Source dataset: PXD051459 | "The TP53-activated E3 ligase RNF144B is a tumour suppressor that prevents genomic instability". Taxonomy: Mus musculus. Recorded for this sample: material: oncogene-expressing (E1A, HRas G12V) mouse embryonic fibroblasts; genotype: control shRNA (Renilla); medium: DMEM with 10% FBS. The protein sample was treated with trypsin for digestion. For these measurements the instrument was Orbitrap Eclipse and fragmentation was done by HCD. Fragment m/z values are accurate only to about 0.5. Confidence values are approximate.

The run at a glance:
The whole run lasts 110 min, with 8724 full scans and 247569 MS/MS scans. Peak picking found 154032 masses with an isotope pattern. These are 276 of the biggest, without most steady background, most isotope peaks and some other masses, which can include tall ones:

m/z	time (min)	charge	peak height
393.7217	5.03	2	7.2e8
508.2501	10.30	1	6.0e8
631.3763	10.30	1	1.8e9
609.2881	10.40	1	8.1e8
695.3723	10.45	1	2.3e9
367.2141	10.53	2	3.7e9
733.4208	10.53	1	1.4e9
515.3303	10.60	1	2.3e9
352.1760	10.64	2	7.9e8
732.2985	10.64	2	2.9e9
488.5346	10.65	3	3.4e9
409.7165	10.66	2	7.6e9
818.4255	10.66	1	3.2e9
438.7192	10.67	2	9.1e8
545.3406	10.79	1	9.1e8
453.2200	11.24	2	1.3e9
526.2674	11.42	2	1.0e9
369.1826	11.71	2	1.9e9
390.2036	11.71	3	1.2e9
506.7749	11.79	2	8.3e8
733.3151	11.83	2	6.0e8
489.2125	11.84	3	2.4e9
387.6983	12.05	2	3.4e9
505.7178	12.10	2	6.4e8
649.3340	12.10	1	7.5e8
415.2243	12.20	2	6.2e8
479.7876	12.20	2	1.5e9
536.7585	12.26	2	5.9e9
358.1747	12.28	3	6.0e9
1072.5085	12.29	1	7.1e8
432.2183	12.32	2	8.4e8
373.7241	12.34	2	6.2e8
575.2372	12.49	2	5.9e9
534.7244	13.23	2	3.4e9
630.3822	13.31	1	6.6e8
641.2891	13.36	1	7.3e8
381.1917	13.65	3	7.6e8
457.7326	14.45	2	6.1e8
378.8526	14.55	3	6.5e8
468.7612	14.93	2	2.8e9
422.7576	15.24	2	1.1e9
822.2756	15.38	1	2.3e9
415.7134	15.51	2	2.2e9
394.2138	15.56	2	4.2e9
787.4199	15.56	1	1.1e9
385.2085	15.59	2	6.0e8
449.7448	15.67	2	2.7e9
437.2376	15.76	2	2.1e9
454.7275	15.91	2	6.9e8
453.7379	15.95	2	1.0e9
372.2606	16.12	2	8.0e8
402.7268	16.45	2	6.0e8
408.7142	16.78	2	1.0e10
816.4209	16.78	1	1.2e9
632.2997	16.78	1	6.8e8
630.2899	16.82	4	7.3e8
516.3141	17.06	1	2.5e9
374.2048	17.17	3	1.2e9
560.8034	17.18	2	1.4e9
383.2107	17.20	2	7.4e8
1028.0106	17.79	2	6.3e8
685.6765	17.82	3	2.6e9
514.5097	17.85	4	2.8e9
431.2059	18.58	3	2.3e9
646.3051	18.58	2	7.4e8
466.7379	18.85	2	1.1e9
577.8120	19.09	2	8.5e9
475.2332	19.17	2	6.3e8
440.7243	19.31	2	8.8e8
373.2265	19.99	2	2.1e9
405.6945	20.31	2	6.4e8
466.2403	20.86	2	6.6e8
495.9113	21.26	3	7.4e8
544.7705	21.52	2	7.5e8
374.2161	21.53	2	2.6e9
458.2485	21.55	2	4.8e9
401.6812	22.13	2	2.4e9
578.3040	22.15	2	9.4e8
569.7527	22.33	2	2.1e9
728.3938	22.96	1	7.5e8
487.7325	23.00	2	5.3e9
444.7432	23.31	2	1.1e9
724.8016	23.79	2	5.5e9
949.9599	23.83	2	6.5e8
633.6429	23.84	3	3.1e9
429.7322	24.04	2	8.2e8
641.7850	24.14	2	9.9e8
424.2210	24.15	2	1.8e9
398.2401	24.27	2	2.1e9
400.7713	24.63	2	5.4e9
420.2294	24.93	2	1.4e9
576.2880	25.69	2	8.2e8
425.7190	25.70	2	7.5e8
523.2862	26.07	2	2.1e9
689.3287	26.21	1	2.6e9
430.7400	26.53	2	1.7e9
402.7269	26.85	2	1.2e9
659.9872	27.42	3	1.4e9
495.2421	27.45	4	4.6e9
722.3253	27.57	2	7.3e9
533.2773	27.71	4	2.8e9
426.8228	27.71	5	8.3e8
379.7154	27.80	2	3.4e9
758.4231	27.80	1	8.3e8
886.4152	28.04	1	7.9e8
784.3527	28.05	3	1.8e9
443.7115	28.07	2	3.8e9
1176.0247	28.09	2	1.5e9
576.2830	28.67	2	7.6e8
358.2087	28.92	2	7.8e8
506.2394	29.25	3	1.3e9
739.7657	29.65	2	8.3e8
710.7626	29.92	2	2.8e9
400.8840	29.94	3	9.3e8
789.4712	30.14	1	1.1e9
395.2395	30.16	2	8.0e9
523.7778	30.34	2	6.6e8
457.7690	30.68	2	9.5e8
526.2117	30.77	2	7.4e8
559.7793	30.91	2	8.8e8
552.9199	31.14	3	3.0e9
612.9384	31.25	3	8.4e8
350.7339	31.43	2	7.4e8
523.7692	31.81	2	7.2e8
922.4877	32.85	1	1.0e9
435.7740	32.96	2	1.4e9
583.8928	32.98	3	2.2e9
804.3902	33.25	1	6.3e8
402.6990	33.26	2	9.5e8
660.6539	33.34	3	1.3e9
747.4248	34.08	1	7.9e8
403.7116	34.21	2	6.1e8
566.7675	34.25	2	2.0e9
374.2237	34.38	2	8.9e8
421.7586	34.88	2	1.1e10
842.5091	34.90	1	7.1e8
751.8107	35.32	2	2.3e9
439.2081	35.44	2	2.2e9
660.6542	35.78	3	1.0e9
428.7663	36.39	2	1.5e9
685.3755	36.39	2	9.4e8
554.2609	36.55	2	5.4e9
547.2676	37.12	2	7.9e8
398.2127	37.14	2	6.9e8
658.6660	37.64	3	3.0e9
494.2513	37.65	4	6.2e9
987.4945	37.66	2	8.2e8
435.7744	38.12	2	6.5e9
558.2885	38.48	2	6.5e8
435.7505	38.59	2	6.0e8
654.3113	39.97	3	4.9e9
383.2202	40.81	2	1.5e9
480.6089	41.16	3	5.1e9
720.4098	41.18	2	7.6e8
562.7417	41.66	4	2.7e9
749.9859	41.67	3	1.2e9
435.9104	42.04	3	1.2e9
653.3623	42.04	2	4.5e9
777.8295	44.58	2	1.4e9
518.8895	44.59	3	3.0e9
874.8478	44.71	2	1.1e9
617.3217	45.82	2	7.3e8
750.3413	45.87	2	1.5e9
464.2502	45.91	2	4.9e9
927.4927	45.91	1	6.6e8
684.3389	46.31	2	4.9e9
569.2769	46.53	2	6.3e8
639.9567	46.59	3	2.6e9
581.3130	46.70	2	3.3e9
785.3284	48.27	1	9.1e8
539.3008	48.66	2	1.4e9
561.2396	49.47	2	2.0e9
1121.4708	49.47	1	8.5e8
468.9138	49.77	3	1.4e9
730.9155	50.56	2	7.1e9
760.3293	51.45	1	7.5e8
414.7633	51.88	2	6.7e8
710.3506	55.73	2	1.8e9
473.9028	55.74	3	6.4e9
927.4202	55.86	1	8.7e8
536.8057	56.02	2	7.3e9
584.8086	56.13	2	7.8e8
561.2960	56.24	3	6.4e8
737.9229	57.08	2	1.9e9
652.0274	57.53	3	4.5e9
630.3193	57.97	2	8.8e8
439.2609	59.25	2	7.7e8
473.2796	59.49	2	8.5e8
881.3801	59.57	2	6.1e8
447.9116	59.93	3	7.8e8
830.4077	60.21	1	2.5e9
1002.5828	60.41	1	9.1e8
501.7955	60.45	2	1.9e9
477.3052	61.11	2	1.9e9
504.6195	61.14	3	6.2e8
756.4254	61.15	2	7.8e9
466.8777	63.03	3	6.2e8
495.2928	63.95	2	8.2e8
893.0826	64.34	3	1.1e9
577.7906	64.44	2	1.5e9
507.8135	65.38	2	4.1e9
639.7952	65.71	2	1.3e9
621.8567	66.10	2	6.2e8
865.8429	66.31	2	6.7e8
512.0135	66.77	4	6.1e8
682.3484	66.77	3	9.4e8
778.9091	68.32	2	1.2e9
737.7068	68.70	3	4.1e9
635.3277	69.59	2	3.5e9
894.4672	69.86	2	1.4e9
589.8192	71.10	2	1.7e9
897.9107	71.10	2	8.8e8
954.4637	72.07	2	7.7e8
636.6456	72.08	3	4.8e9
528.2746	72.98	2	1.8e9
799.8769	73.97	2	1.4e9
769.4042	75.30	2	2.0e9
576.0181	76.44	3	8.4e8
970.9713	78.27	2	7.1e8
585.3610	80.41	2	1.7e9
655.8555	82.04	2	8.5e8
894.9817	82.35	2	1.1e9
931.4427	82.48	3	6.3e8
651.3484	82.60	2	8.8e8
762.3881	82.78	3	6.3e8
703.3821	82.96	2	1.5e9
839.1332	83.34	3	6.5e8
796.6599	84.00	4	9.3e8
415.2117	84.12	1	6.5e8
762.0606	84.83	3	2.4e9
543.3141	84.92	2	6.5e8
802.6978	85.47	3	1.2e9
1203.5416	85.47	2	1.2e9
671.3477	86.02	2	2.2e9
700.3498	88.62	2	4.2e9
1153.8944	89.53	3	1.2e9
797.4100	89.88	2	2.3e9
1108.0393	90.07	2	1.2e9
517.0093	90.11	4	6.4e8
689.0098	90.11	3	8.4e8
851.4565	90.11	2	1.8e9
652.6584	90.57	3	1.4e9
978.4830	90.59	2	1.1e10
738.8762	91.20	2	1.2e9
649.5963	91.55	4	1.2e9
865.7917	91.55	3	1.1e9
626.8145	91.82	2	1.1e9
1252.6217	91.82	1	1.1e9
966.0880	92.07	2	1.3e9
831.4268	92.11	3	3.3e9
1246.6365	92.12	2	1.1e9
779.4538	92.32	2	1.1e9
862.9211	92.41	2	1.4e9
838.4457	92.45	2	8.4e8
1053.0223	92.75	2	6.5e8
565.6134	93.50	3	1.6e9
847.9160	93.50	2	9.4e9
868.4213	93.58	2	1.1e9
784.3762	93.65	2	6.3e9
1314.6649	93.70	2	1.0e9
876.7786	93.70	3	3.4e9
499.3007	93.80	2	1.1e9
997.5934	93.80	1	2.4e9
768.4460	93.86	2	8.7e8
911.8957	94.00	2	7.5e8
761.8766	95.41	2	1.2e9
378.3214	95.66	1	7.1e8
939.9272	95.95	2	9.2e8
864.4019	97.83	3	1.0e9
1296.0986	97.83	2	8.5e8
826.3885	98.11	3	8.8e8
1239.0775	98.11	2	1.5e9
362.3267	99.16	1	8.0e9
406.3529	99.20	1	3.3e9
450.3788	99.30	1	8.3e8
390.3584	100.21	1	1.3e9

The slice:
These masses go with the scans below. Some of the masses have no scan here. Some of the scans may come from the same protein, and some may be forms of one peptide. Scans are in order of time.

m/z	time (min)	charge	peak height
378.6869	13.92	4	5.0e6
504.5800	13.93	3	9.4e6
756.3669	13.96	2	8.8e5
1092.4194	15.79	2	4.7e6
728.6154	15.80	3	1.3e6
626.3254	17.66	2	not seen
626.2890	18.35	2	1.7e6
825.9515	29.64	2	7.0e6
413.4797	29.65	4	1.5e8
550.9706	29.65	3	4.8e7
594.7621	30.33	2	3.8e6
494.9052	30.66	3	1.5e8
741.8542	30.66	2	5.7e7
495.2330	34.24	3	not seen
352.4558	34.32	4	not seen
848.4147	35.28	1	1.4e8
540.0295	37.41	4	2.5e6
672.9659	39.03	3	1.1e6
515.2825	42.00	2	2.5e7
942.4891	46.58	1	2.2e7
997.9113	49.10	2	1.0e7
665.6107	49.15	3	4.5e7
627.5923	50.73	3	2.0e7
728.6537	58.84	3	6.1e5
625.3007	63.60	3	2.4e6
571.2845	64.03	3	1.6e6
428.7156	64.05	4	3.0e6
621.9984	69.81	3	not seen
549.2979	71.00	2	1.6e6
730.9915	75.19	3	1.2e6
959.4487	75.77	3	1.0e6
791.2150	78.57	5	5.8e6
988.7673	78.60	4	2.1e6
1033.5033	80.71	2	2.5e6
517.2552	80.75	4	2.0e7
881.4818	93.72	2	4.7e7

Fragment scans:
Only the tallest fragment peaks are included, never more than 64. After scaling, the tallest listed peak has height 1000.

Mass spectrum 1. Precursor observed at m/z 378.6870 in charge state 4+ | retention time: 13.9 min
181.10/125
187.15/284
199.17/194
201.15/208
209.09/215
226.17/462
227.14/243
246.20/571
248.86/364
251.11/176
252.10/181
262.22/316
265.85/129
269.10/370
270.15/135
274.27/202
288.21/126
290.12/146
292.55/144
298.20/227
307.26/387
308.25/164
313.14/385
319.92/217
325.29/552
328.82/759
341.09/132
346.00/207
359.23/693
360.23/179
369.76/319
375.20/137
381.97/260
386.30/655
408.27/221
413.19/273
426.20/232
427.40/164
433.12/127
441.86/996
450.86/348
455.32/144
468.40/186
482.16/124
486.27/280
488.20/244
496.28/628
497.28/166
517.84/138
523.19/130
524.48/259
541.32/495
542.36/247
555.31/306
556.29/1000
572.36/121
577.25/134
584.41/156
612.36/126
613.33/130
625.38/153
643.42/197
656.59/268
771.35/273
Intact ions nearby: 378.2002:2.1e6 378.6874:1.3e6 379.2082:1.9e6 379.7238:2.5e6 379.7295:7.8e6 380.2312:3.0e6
Ions assigned:
  226.17 b2+
  246.20 y2+
  248.86 y4++
  325.29 b3+
  328.82 y5++
  359.23 y3+
  360.23 y3+ isotope
  386.30 y6++
  408.27 b4-H2O+
  426.20 b4+
  450.86 y7++
  486.27 y8++
  496.28 y4+
  497.28 y4+ isotope
  541.32 b5+
  577.25 b10++
  612.36 b6+
  771.35 y6+
Possible identities:
  KPVTDAEN[Deamidated]C[Carbamidomethyl]HLAR (high, 99%)

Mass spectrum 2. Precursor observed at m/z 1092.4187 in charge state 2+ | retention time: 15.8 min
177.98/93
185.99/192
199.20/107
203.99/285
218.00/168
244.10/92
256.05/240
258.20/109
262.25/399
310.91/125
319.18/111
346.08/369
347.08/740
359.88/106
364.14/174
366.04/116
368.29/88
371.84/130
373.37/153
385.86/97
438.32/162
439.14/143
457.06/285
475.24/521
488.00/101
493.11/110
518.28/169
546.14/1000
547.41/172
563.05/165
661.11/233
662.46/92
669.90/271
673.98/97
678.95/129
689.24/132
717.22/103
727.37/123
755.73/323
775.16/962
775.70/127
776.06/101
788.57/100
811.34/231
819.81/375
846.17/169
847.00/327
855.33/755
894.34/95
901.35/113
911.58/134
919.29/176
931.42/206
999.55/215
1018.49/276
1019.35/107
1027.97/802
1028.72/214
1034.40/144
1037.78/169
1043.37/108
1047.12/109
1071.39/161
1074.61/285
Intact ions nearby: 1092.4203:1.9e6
Ions assigned:
  244.10 y2-H2O+
  262.25 y2+
  319.18 a3+
  347.08 b3+
  457.06 b4-H2O+
  475.24 b4+
  518.28 y5+
  546.14 b5+
  669.90 y11++
  727.37 y12++
  755.73 y13++
  775.16 y7+
  819.81 y14++
  855.33 y15++
  931.42 y8+
  999.55 y17++
  1018.49 y9+
  1019.35 y9+ isotope
  1027.97 y18++
Possible identities:
  [Acetyl]-SGC[Carbamidomethyl]QAQGDC[Carbamidomethyl]C[Carbamidomethyl]SRPC[Carbamidomethyl]GAQDK (high, 99%)

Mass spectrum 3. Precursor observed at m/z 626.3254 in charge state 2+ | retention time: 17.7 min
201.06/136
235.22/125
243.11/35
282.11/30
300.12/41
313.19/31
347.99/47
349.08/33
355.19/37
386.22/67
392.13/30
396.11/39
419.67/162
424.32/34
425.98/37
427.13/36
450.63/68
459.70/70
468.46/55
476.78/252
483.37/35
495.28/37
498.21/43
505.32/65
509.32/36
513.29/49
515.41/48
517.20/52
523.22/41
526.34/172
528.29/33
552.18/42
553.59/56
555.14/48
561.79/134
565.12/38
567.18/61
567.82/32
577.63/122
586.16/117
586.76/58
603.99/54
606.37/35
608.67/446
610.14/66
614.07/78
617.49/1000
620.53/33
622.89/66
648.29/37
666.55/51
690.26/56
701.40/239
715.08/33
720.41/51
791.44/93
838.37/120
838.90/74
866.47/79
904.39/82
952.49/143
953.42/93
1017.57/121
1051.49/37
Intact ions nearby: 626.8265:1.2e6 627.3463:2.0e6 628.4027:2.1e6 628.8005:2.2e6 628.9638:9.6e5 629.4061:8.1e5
Ions assigned:
  201.06 b2+
  282.11 b3-H2O+
  300.12 b3+
  355.19 y3-H2O+
  386.22 a4+
  396.11 b4-H2O+
  419.67 y8++
  476.78 y9++
  515.41 y5+
  523.22 a5+
  526.34 y10++
  561.79 y11++
  586.16 y6+
  617.49 parent-H2O++
  648.29 b6-H2O+
  701.40 y7+
  791.44 b8-NH3+
  838.37 y8+
  952.49 y9+
  953.42 y9+ isotope
  1051.49 y10+
Possible identities:
  EAVNHDAAAVVR (high, 99%)

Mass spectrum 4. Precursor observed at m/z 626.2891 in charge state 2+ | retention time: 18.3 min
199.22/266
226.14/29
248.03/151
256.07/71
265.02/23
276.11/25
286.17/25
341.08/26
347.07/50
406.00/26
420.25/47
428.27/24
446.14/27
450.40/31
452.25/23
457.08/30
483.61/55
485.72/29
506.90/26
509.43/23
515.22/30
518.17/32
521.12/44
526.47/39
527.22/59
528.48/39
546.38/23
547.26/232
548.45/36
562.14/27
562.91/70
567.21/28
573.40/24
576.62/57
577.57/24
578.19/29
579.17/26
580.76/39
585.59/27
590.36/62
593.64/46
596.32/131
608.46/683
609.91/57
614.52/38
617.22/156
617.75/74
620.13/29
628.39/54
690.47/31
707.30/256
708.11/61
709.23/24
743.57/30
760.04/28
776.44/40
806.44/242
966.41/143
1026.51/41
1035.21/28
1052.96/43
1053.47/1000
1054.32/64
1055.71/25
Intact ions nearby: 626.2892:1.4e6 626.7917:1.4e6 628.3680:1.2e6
Ions assigned:
  199.22 b2+
  276.11 y2+
  286.17 b3+
  428.27 b4-H2O+
  446.14 b4+
  547.26 y5+
  548.45 y5+ isotope
  617.22 parent-H2O++
  707.30 y6+
  708.11 y6+ isotope
  806.44 y7+
  966.41 y8+
  1053.47 y9+
  1054.32 y9+ isotope
Possible identities:
  VVSC[Carbamidomethyl]VC[Carbamidomethyl]PSSEK (high, 99%)

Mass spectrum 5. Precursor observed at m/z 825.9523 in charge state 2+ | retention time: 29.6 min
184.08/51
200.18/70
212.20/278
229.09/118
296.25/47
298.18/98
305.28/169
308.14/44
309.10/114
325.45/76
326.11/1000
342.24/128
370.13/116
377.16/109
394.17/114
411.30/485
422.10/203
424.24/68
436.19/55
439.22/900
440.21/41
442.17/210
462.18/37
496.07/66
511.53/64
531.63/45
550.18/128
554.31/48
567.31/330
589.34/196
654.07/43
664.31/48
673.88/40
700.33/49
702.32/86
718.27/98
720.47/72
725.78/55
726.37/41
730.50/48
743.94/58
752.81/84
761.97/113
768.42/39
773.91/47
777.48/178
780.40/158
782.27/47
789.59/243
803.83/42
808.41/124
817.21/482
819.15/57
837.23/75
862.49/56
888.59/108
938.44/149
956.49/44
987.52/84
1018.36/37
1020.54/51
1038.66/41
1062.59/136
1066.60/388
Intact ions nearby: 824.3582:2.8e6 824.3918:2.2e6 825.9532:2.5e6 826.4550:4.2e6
Ions assigned:
  184.08 a2+
  212.20 b2+
  298.18 a3+
  305.28 y3+
  308.14 b3-H2O+
  309.10 b3-NH3+
  326.11 b3+
  411.30 a4+
  422.10 b4-NH3+
  424.24 y4-H2O+
  439.22 b4+
  440.21 b4+ isotope
  442.17 y4+
  550.18 b5-NH3+
  567.31 b5+
  589.34 y5+
  664.31 b6+
  700.33 y6-H2O+
  718.27 y6+
  720.47 y13++
  777.48 y14++
  817.21 parent-H2O++
  862.49 b8+
  888.59 y8+
  987.52 y9+
  1062.59 b10+
  1066.60 y10-H2O+
Possible identities:
  PNNLKPVVAEFHGTK (high, 99%)

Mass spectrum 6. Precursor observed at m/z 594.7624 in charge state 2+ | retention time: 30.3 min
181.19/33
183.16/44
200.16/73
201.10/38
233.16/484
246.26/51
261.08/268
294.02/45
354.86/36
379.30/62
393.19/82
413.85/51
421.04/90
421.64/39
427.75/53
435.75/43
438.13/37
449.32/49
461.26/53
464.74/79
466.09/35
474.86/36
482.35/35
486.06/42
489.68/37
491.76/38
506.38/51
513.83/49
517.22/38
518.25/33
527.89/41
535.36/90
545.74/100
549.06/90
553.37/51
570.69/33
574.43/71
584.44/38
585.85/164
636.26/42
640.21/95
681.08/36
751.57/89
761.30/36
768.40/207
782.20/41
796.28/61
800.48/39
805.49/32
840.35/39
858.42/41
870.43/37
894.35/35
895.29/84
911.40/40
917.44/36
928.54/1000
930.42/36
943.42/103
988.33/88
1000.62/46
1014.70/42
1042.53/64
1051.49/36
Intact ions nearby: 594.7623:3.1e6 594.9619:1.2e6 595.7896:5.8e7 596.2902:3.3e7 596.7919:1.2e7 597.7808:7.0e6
Ions assigned:
  233.16 a2+
  246.26 y2+
  261.08 b2+
  393.19 y3+ or a3+
  421.04 b3+
  535.36 y4-H2O+
  549.06 b4+
  553.37 y4+
  585.85 parent-H2O++
  636.26 b5+
  640.21 y5+
  768.40 y6+
  796.28 b6+
  911.40 y7-NH3+
  928.54 y7+
  943.42 b7+
  1042.53 b8+
Possible identities:
  PYC[Carbamidomethyl]QSC[Carbamidomethyl]FVK (high, 99%)

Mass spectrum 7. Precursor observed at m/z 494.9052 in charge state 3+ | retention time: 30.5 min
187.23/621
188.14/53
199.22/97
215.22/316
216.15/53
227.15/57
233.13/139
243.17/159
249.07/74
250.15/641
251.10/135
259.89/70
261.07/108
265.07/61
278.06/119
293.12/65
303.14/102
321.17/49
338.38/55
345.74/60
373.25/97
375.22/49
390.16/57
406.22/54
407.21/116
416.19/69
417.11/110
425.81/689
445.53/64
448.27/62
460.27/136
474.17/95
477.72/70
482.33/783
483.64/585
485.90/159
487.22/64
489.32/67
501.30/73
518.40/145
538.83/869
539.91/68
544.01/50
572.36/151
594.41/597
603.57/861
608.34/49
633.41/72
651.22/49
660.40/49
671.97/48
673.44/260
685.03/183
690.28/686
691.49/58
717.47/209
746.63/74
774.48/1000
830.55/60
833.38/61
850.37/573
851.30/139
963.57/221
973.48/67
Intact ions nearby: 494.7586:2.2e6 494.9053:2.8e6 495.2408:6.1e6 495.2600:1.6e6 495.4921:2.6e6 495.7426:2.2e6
Ions assigned:
  250.15 a2+
  261.07 b2-NH3+
  278.06 b2+
  303.14 y2+
  345.74 y6++
  390.16 b3-NH3+
  407.21 b3+
  425.81 y7++ or b7++
  482.33 y8++
  483.64 b8++
  501.30 y4-NH3+
  518.40 y4+
  538.83 y9++
  603.57 y10++
  685.03 y11++
  690.28 y6+
  850.37 y7+ or b7+
  963.57 y8+
Possible identities:
  NYELLC[Carbamidomethyl]GDNTRK (high, 99%)

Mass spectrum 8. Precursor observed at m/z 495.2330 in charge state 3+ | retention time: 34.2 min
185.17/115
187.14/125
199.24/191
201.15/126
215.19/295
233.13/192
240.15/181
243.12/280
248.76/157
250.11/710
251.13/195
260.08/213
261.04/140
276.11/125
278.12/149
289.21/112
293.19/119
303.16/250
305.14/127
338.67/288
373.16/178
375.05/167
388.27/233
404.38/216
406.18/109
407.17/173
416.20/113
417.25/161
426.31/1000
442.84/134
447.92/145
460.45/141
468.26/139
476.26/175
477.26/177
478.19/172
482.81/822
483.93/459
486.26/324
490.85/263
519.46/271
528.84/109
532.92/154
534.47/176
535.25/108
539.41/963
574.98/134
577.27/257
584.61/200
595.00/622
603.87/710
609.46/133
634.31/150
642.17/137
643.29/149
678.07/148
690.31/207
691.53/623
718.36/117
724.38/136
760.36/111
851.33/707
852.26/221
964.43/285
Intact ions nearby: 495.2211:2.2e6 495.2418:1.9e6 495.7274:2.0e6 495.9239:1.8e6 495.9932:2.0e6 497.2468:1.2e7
Against scan 7, the neutral mass is about 0.98 Da heavier. Recurring here: that scan's b2+, b3+, y2+, y8++ and y10++.
Ions assigned:
  250.11 a2+
  278.12 b2+
  303.16 y2+
  404.38 y3+
  407.17 b3+
  482.81 y8++
  519.46 y4+
  539.41 y9++
  595.00 y10-H2O++
  603.87 y10++
  634.31 y5+
  691.53 y6+
  851.33 y7+
  852.26 y7+ isotope
  964.43 y8+
Possible identities:
  NYELLC[Carbamidomethyl]GDN[Deamidated]TRK (fairly high, 95%)

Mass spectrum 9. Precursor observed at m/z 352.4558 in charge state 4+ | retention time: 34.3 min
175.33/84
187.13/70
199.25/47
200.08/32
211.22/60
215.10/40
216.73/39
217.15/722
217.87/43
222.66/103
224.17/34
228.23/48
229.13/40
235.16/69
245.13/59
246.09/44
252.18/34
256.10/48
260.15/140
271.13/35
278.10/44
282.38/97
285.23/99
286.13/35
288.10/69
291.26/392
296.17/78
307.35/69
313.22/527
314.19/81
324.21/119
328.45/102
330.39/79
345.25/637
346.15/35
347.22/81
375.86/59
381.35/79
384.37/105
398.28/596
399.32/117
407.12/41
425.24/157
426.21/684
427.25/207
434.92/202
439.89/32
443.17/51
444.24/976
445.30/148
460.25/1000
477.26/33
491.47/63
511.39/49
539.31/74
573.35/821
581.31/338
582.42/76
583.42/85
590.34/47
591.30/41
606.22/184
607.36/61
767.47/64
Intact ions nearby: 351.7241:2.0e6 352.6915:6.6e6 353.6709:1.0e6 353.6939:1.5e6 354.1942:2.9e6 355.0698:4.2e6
Ions assigned:
  222.66 y4++
  256.10 b2+
  285.23 a3+
  291.26 y5++
  296.17 b3-NH3+
  313.22 b3+
  347.22 y3+
  384.37 y6++
  398.28 a4+
  426.21 b4+
  434.92 y7++
  444.24 y4+
  445.30 y4+ isotope
  581.31 y5+
  582.42 y5+ isotope
  767.47 y6+
Possible identities:
  RVGIITWHPTAR (high, 99%)

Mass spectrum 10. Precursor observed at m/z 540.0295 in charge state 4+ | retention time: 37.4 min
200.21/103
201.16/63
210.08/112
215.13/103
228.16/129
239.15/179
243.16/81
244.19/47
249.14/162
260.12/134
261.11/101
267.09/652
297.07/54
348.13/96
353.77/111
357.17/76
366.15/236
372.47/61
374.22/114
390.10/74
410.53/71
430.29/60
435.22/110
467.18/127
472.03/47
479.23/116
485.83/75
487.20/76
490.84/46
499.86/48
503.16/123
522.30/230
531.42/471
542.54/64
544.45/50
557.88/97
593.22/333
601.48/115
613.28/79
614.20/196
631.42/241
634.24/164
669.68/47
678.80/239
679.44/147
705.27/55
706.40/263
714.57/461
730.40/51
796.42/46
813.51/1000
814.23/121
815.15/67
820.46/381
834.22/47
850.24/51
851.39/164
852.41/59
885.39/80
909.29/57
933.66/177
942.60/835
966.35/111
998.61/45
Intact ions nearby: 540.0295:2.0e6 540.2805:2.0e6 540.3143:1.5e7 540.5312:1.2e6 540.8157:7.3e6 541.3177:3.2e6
Ions assigned:
  215.13 a2+
  239.15 b4++
  243.16 b2+ or y2-H2O+
  390.10 y3+
  487.20 y9++
  499.86 b9++
  503.16 y4+
  593.22 b11++
  613.28 y5-H2O+
  614.20 b5+
  631.42 y5+
  678.80 b13++
  705.27 b14-H2O++
  714.57 b14++
  730.40 y6+
  885.39 b8+
  909.29 y17++
  998.61 b9+
Possible identities:
  IEPHHTAVLGEGDAVQLENK (high, 99%)

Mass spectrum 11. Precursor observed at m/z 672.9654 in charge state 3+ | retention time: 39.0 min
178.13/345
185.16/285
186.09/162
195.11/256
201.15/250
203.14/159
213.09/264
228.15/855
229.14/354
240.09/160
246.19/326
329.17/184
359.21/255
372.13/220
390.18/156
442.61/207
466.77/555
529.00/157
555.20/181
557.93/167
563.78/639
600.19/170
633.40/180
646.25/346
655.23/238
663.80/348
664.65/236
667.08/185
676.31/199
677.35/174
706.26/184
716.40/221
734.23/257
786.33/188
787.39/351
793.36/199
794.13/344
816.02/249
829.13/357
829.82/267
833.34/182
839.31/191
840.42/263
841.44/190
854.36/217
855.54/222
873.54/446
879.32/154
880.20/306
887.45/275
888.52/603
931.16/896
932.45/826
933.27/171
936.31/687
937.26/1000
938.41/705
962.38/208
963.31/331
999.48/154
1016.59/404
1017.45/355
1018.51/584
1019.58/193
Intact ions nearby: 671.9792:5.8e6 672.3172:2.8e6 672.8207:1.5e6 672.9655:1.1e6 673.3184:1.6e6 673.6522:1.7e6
Ions assigned:
  442.61 b9++
  466.77 y8++
  600.19 b6+
  667.08 parent-H2O+++
  706.26 y6+
  787.39 y14++
  816.02 y15++
  873.54 y16++
  931.16 y17++
  932.45 y8+
  933.27 y8+ isotope
  936.31 b18++
Possible identities:
  GVDN[Deamidated]GRAPDMAPEEVDESK (fairly high, 85%)

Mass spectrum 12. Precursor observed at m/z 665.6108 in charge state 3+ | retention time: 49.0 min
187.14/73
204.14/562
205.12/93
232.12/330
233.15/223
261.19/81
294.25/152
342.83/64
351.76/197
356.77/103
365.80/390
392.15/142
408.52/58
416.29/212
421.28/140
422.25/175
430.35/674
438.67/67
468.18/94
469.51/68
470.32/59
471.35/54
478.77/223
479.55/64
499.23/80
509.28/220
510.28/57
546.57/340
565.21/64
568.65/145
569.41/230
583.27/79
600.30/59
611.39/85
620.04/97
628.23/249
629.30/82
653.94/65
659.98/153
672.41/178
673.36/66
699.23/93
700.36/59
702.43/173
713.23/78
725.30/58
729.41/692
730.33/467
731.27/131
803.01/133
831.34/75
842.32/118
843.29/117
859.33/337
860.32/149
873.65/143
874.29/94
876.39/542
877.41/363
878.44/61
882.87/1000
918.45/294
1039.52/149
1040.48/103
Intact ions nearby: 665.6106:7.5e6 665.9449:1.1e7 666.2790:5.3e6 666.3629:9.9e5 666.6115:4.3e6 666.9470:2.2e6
Ions assigned:
  204.14 a2+
  232.12 b2+
  294.25 y2+
  365.80 b6++
  392.15 b3+
  422.25 y4+
  430.35 b7++
  438.67 y8++
  478.77 b8++
  509.28 y5+
  510.28 y5+ isotope
  565.21 a5+
  659.98 parent-H2O+++
  672.41 y6+
  673.36 y6+ isotope
  713.23 b6-NH3+
  729.41 y7+
  831.34 a7+
  842.32 b7-NH3+ or b15-H2O++
  859.33 b7+
  860.32 b7+ isotope
  876.39 y8+
  877.41 y8+ isotope
  882.87 y15++
  1039.52 y9+
  1040.48 y9+ isotope
Possible identities:
  C[Carbamidomethyl]AC[Carbamidomethyl]SNHEPYFGYSGAFK (high, 99%)

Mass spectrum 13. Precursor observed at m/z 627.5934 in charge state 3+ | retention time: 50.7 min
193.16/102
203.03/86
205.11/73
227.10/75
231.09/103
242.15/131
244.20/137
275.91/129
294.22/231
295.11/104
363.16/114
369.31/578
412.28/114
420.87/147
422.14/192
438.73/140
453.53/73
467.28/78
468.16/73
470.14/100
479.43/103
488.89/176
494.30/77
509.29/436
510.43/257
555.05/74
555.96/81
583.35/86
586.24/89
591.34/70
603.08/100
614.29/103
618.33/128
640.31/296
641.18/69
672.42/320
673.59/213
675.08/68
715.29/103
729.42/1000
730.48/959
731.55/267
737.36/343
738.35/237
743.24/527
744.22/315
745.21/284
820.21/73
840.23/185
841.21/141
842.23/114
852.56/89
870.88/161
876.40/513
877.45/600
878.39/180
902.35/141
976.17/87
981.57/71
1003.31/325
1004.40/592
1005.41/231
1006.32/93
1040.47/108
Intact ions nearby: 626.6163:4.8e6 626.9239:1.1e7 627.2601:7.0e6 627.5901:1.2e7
Against scan 12, the neutral mass is about 114.05 Da lighter. The peaks in common include that scan's y2+, y5+, y6+, y7+, y8+ and y8++.
Ions assigned:
  294.22 y2+
  422.14 y4+ or b8++
  438.73 y8++
  494.30 b9-H2O++
  509.29 y5+
  672.42 y6+
  729.42 y7+
  876.40 y8+
Possible identities:
  CACSNHEPYFGYSGAFK (high, 99%)

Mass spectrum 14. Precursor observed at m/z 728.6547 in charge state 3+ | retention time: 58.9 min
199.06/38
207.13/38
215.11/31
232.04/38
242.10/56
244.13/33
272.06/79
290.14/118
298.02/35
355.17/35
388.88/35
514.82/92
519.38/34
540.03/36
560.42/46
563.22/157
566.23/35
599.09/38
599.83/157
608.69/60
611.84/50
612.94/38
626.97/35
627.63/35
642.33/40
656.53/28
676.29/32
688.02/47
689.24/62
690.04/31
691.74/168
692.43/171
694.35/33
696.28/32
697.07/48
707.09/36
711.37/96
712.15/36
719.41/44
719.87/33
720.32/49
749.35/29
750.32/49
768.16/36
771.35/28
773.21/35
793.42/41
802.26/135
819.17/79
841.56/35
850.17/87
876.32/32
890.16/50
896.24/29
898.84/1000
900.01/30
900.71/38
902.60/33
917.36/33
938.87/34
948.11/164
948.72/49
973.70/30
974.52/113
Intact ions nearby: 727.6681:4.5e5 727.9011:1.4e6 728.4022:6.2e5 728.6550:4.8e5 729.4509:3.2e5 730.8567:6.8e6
Ions assigned:
  272.06 b2-H2O+
  290.14 b2+
  691.74 y11++
  696.28 y6-H2O+
  749.35 y12++
  771.35 y7+
  802.26 b7+
  850.17 y14++
  898.84 y15++
  948.11 y16++
Possible identities:
  EC[Carbamidomethyl]VPNSN[Deamidated]ERYYGYTGAFR (fairly high, 90%)
  EC[Carbamidomethyl]VPN[Deamidated]SNERYYGYTGAFR (very low, 5%)

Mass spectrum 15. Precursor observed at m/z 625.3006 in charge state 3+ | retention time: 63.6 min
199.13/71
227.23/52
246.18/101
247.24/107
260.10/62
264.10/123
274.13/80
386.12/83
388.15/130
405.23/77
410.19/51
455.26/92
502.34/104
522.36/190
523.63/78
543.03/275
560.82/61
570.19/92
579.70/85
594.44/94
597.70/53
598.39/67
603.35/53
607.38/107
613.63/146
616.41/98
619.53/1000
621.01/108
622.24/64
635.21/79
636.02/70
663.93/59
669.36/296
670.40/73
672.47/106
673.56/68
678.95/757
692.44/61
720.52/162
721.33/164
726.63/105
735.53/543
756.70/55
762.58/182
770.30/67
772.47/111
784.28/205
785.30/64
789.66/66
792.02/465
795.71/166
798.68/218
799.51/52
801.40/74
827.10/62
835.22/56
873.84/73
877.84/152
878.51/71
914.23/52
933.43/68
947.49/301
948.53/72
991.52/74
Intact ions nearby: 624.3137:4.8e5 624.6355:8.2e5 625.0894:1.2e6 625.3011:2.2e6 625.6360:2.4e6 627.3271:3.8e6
Ions assigned:
  264.10 a2+
  274.13 b2-H2O+
  388.15 b3-NH3+
  405.23 b3+
  455.26 b8-H2O++
  522.36 y4+
  543.03 y8++
  594.44 b10-H2O++
  603.35 b10++
  619.53 parent-H2O+++
  669.36 y5+
  670.40 y5+ isotope
  678.95 y11++
  735.53 y12++
  772.47 b7-H2O+
  784.28 y6+
  785.30 y6+ isotope
  792.02 y13++
  947.49 y7+
  948.53 y7+ isotope
Possible identities:
  QYLLSGQHYDFPSYR (high, 99%)

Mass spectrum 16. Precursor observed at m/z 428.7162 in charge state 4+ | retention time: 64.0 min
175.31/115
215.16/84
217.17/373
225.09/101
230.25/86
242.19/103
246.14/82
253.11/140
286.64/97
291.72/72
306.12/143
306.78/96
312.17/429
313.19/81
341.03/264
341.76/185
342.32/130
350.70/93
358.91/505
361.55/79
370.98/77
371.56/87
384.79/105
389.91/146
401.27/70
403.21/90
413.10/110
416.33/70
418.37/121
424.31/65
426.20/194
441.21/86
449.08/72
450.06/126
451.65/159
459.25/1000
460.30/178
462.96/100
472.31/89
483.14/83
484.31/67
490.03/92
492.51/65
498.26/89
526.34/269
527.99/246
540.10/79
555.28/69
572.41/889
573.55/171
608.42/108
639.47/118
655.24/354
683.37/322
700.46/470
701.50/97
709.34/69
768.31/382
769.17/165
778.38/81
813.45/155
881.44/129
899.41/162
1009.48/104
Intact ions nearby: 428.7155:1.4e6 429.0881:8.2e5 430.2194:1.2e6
Ions assigned:
  217.17 a2+
  230.25 y3++
  286.64 y4++
  312.17 y2+
  350.70 y5++
  424.31 parent-H2O++++
  441.21 y3-H2O+ or b7-H2O++
  450.06 b7++
  459.25 y3+
  460.30 y3+ isotope
  555.28 y4-NH3+
  572.41 y4+
  573.55 y4+ isotope
  608.42 y9++
  683.37 y5-NH3+
  700.46 y5+
  701.50 y5+ isotope
  813.45 y6+
  899.41 b7+
Possible identities:
  MLDHC[Carbamidomethyl]LELQLFHR (high, 99%)

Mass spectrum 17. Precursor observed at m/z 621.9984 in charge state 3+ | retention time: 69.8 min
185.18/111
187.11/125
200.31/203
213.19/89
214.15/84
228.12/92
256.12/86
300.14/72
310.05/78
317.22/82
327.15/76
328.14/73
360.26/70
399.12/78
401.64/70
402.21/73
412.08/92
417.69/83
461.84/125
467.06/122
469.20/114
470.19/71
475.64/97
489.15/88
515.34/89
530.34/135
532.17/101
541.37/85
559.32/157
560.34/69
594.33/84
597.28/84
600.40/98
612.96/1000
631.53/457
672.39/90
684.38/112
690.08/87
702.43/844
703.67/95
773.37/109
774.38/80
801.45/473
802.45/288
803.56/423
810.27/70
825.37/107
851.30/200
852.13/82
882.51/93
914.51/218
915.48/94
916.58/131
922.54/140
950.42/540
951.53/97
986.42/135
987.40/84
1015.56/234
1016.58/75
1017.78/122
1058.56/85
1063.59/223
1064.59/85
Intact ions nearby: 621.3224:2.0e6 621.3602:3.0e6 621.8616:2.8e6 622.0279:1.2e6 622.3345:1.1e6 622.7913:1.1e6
Ions assigned:
  187.11 b2-H2O+
  228.12 y2-H2O+
  300.14 y3-NH3+
  317.22 y3+
  475.64 b9++
  515.34 b5-H2O+
  530.34 y5+
  532.17 b10++
  631.53 y6+
  684.38 y7-H2O+
  702.43 y7+
  801.45 y8+
  802.45 y8+ isotope
  810.27 b16++
  851.30 b8+
  852.13 b8+ isotope
  914.51 y9+
  915.48 y9+ isotope
  950.42 b9+
  951.53 b9+ isotope
  1063.59 b10+
  1064.59 b10+ isotope
Possible identities:
  GFRN[Deamidated]GNFGVLVATNVAAR (fairly high, 85%)

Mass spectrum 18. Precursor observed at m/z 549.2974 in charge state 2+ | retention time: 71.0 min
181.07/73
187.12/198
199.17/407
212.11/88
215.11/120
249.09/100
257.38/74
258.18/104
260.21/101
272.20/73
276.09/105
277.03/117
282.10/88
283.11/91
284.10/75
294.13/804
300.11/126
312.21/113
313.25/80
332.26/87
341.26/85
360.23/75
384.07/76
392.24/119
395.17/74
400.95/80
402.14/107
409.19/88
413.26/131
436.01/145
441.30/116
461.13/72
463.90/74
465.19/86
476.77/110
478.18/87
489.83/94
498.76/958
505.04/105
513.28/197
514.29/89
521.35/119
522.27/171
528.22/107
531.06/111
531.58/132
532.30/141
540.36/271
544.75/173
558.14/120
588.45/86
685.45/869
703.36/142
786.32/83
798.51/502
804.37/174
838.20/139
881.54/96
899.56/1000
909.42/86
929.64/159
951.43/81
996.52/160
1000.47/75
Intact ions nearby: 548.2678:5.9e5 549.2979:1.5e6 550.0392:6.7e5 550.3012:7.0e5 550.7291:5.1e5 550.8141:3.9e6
Ions assigned:
  181.07 b2-H2O+
  199.17 b2+
  272.20 a3+
  276.09 y2-H2O+
  282.10 b3-H2O+
  294.13 y2+
  300.11 b3+
  395.17 b4-H2O+
  409.19 y3+
  413.26 b4+
  498.76 y8++
  522.27 y4+
  540.36 parent-H2O++
  685.45 y5+
  786.32 b7-H2O+
  798.51 y6+
  804.37 b7+
  899.56 y7+
  951.43 b8+
  996.52 y8+
Possible identities:
  TPTLYLDFK (high, 99%)

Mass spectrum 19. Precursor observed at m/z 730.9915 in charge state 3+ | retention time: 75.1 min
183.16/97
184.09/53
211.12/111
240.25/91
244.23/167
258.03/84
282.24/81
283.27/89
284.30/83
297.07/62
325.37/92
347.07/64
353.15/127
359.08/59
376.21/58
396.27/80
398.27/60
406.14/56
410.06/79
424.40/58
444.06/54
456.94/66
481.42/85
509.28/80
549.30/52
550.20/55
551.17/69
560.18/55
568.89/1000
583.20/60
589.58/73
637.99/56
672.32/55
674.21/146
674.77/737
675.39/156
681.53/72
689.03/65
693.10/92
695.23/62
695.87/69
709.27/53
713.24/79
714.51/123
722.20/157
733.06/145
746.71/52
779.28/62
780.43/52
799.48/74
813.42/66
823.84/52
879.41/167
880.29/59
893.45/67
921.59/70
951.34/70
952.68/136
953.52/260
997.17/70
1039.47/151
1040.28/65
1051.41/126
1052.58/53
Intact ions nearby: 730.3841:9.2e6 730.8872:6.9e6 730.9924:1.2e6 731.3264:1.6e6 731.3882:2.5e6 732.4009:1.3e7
Ions assigned:
  244.23 y2+
  283.27 y5++
  551.17 b5+
  568.89 y10++
  675.39 y6-H2O+
  709.27 b7+
  733.06 y13-H2O++
  879.41 y8+
  880.29 y8+ isotope
  1039.47 y9+
  1040.28 y9+ isotope
Possible identities:
  AANFFSASC[Carbamidomethyl]VPC[Carbamidomethyl]ADQSSFPK (fairly high, 85%)

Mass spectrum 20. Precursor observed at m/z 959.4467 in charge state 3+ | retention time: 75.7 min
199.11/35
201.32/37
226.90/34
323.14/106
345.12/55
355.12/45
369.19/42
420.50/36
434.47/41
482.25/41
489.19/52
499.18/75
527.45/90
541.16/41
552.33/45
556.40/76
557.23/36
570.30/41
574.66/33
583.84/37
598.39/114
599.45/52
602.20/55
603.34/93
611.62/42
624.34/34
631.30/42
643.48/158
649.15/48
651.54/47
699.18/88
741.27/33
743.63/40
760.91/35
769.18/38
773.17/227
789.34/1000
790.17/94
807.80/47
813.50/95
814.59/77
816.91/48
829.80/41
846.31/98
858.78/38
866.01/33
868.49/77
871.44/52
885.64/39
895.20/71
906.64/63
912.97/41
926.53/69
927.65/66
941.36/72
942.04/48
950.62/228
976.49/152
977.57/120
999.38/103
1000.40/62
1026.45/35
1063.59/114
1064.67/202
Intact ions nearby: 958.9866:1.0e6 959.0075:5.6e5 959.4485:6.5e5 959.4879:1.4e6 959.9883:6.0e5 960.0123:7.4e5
Ions assigned:
  527.45 b4+
  556.40 y6+
  557.23 y6+ isotope
  624.34 b5+
  643.48 y7+
  760.91 b12++
  868.49 b7+
  871.44 y9+
  999.38 b8+ or y10+
Possible identities:
  ERIQPEDMFVC[Carbamidomethyl]DINEQDISGPPASK isolated at M+1 (fairly high, 85%)

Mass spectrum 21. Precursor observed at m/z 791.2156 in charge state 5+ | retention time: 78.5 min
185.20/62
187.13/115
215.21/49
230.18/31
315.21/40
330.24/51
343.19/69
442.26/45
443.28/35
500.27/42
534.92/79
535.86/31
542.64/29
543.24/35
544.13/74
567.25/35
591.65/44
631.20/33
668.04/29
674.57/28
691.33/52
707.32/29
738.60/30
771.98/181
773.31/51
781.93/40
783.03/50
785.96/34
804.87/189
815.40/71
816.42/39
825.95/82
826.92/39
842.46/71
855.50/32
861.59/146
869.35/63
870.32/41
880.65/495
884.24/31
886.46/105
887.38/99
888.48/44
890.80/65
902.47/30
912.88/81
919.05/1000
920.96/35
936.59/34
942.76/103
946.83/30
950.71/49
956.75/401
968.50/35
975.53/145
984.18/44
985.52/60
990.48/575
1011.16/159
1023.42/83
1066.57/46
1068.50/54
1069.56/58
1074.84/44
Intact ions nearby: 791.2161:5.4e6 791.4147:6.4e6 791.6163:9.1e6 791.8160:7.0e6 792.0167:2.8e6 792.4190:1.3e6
Ions assigned:
  185.20 b2+
  230.18 y2-H2O+
  442.26 y4+
  500.27 b5+
  804.87 y22+++
  815.40 b8+
  816.42 b8+ isotope
  825.95 y15++
  861.59 y24+++
  880.65 y25+++
  886.46 b9+
  912.88 y26-H2O+++ or y26-NH3+++
  968.50 b10-NH3+
  975.53 y18++
  985.52 b10+
  1068.50 b11-H2O+
  1069.56 b11-NH3+
Possible identities:
  AISNNEADAVTLDGGLVYEAGLKPNNLKPVVAEFHGTK (fairly high, 90%)

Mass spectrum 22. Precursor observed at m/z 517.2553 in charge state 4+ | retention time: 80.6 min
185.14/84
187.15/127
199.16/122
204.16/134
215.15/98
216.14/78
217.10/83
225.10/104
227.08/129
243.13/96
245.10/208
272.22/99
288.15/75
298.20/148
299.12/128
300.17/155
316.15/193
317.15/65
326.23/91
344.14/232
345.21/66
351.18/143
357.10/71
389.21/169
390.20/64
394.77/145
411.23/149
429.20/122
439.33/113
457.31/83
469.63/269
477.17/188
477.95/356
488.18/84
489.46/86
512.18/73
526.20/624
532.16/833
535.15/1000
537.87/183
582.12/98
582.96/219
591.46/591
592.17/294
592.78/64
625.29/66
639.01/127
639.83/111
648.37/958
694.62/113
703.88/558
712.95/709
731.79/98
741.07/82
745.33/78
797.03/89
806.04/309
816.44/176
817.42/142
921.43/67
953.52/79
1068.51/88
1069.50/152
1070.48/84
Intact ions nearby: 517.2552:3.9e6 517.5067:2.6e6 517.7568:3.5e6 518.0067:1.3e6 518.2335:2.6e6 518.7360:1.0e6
Ions assigned:
  187.15 y2-NH3+
  204.16 y2+
  217.10 a2+
  227.08 b2-H2O+
  245.10 b2+
  316.15 a3+
  326.23 b3-H2O+
  344.14 b3+
  351.18 y3+
  357.10 y9+++
  394.77 y10+++
  429.20 a4+
  457.31 b4+
  477.17 y8++
  488.18 y4+
  535.15 y9++
  591.46 y10++
  625.29 b5-H2O+
  745.33 y6+
  816.44 y7+
  953.52 y8+
  1068.51 y9+
Possible identities:
  EDVIWELLN[Deamidated]HAQEHFGK (high, 98%)

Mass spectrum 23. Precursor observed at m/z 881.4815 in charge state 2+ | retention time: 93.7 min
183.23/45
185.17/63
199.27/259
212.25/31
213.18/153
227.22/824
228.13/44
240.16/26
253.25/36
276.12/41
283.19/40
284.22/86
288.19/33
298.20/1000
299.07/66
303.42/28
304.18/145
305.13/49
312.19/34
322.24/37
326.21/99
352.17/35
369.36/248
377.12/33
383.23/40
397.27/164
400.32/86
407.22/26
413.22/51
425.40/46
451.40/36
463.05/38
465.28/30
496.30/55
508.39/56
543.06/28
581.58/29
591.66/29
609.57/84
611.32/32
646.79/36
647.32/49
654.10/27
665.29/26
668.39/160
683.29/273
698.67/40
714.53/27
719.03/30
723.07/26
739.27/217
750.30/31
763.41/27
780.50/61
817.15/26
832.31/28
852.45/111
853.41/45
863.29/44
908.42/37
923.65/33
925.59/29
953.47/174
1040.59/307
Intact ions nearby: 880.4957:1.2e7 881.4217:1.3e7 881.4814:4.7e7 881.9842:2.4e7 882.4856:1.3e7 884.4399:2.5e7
Ions assigned:
  199.27 a2+
  227.22 b2+
  288.19 y2+
  298.20 b3+
  369.36 a4+
  397.27 b4+
  451.40 y3+
  508.39 y4+
  609.57 b6+
  668.39 y5+
  683.29 y12++
  739.27 y6+
  852.45 y7+
  853.41 y7+ isotope
  953.47 y8+
  1040.59 y9+
Possible identities:
  LLAVPDLSTLAC[Carbamidomethyl]GYLR (high, 99%)

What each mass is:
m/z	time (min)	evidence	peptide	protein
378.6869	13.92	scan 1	KPVTDAEN[Deamidated]C[Carbamidomethyl]HLAR	TF of Bos taurus, a contaminant
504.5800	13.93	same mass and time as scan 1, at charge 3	KPVTDAEN[Deamidated]C[Carbamidomethyl]HLAR	TF of Bos taurus, a contaminant
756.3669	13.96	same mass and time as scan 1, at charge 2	KPVTDAEN[Deamidated]C[Carbamidomethyl]HLAR	TF of Bos taurus, a contaminant
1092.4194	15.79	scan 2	[Acetyl]-SGC[Carbamidomethyl]QAQGDC[Carbamidomethyl]C[Carbamidomethyl]SRPC[Carbamidomethyl]GAQDK	Apip
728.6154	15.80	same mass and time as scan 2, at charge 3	[Acetyl]-SGC[Carbamidomethyl]QAQGDC[Carbamidomethyl]C[Carbamidomethyl]SRPC[Carbamidomethyl]GAQDK	Apip
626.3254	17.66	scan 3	EAVNHDAAAVVR	Zwilch
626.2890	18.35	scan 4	VVSC[Carbamidomethyl]VC[Carbamidomethyl]PSSEK	Ppp4r2
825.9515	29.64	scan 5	PNNLKPVVAEFHGTK	TF of Bos taurus, a contaminant
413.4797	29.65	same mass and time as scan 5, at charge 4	PNNLKPVVAEFHGTK	TF of Bos taurus, a contaminant
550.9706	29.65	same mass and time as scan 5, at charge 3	PNNLKPVVAEFHGTK	TF of Bos taurus, a contaminant
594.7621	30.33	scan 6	PYC[Carbamidomethyl]QSC[Carbamidomethyl]FVK	Pxn
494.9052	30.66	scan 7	NYELLC[Carbamidomethyl]GDNTRK	TF of Bos taurus, a contaminant
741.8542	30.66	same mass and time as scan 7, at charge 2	NYELLC[Carbamidomethyl]GDNTRK	TF of Bos taurus, a contaminant
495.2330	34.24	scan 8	NYELLC[Carbamidomethyl]GDN[Deamidated]TRK	TF of Bos taurus, a contaminant
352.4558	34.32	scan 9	RVGIITWHPTAR	Coro1b
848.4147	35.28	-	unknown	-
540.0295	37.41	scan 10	IEPHHTAVLGEGDAVQLENK	Pir
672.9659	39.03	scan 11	GVDN[Deamidated]GRAPDMAPEEVDESK	Ppp1r9b
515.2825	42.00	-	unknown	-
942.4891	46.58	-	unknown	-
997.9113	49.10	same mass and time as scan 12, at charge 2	C[Carbamidomethyl]AC[Carbamidomethyl]SNHEPYFGYSGAFK	TF of Bos taurus, a contaminant
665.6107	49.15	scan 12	C[Carbamidomethyl]AC[Carbamidomethyl]SNHEPYFGYSGAFK	TF of Bos taurus, a contaminant
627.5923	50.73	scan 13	CACSNHEPYFGYSGAFK	TF of Bos taurus, a contaminant
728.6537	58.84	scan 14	EC[Carbamidomethyl]VPNSN[Deamidated]ERYYGYTGAFR (site uncertain)	TF of Bos taurus, a contaminant
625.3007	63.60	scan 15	QYLLSGQHYDFPSYR	Rex1bd
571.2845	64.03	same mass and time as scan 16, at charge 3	MLDHC[Carbamidomethyl]LELQLFHR	Sptan1
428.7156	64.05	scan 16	MLDHC[Carbamidomethyl]LELQLFHR	Sptan1
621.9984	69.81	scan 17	GFRN[Deamidated]GNFGVLVATNVAAR	Ddx21
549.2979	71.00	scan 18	TPTLYLDFK	Pir
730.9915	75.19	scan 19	AANFFSASC[Carbamidomethyl]VPC[Carbamidomethyl]ADQSSFPK	TF of Bos taurus, a contaminant
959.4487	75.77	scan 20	ERIQPEDMFVC[Carbamidomethyl]DINEQDISGPPASK isolated at M+1	Apip
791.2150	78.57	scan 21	AISNNEADAVTLDGGLVYEAGLKPNNLKPVVAEFHGTK	TF of Bos taurus, a contaminant
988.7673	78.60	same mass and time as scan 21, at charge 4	AISNNEADAVTLDGGLVYEAGLKPNNLKPVVAEFHGTK	TF of Bos taurus, a contaminant
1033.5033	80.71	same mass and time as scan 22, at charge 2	EDVIWELLN[Deamidated]HAQEHFGK	TF of Bos taurus, a contaminant
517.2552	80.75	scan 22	EDVIWELLN[Deamidated]HAQEHFGK	TF of Bos taurus, a contaminant
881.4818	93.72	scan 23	LLAVPDLSTLAC[Carbamidomethyl]GYLR	Kpna2

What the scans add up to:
- Scans 1, 5, 7, 8, 12, 13, 14, 19, 21 and 22: 8 peptides of Serotransferrin (TF, Q29443, Bos taurus), a common contaminant. These scans cover residues 69-106, 168-187, 200-216, 245-256, 283-299, 531-548 and 595-607 of its 704 residues.
- Scans 2 and 20: 2 peptides of Methylthioribulose-1-phosphate dehydratase (Apip, Q9WVQ5). These scans cover residues 2-20 and 65-89 of its 241 residues.
- Scans 10 and 18: 2 peptides of Pirin (Pir, Q9D711). These scans cover residues 167-175 and 212-231 of its 290 residues.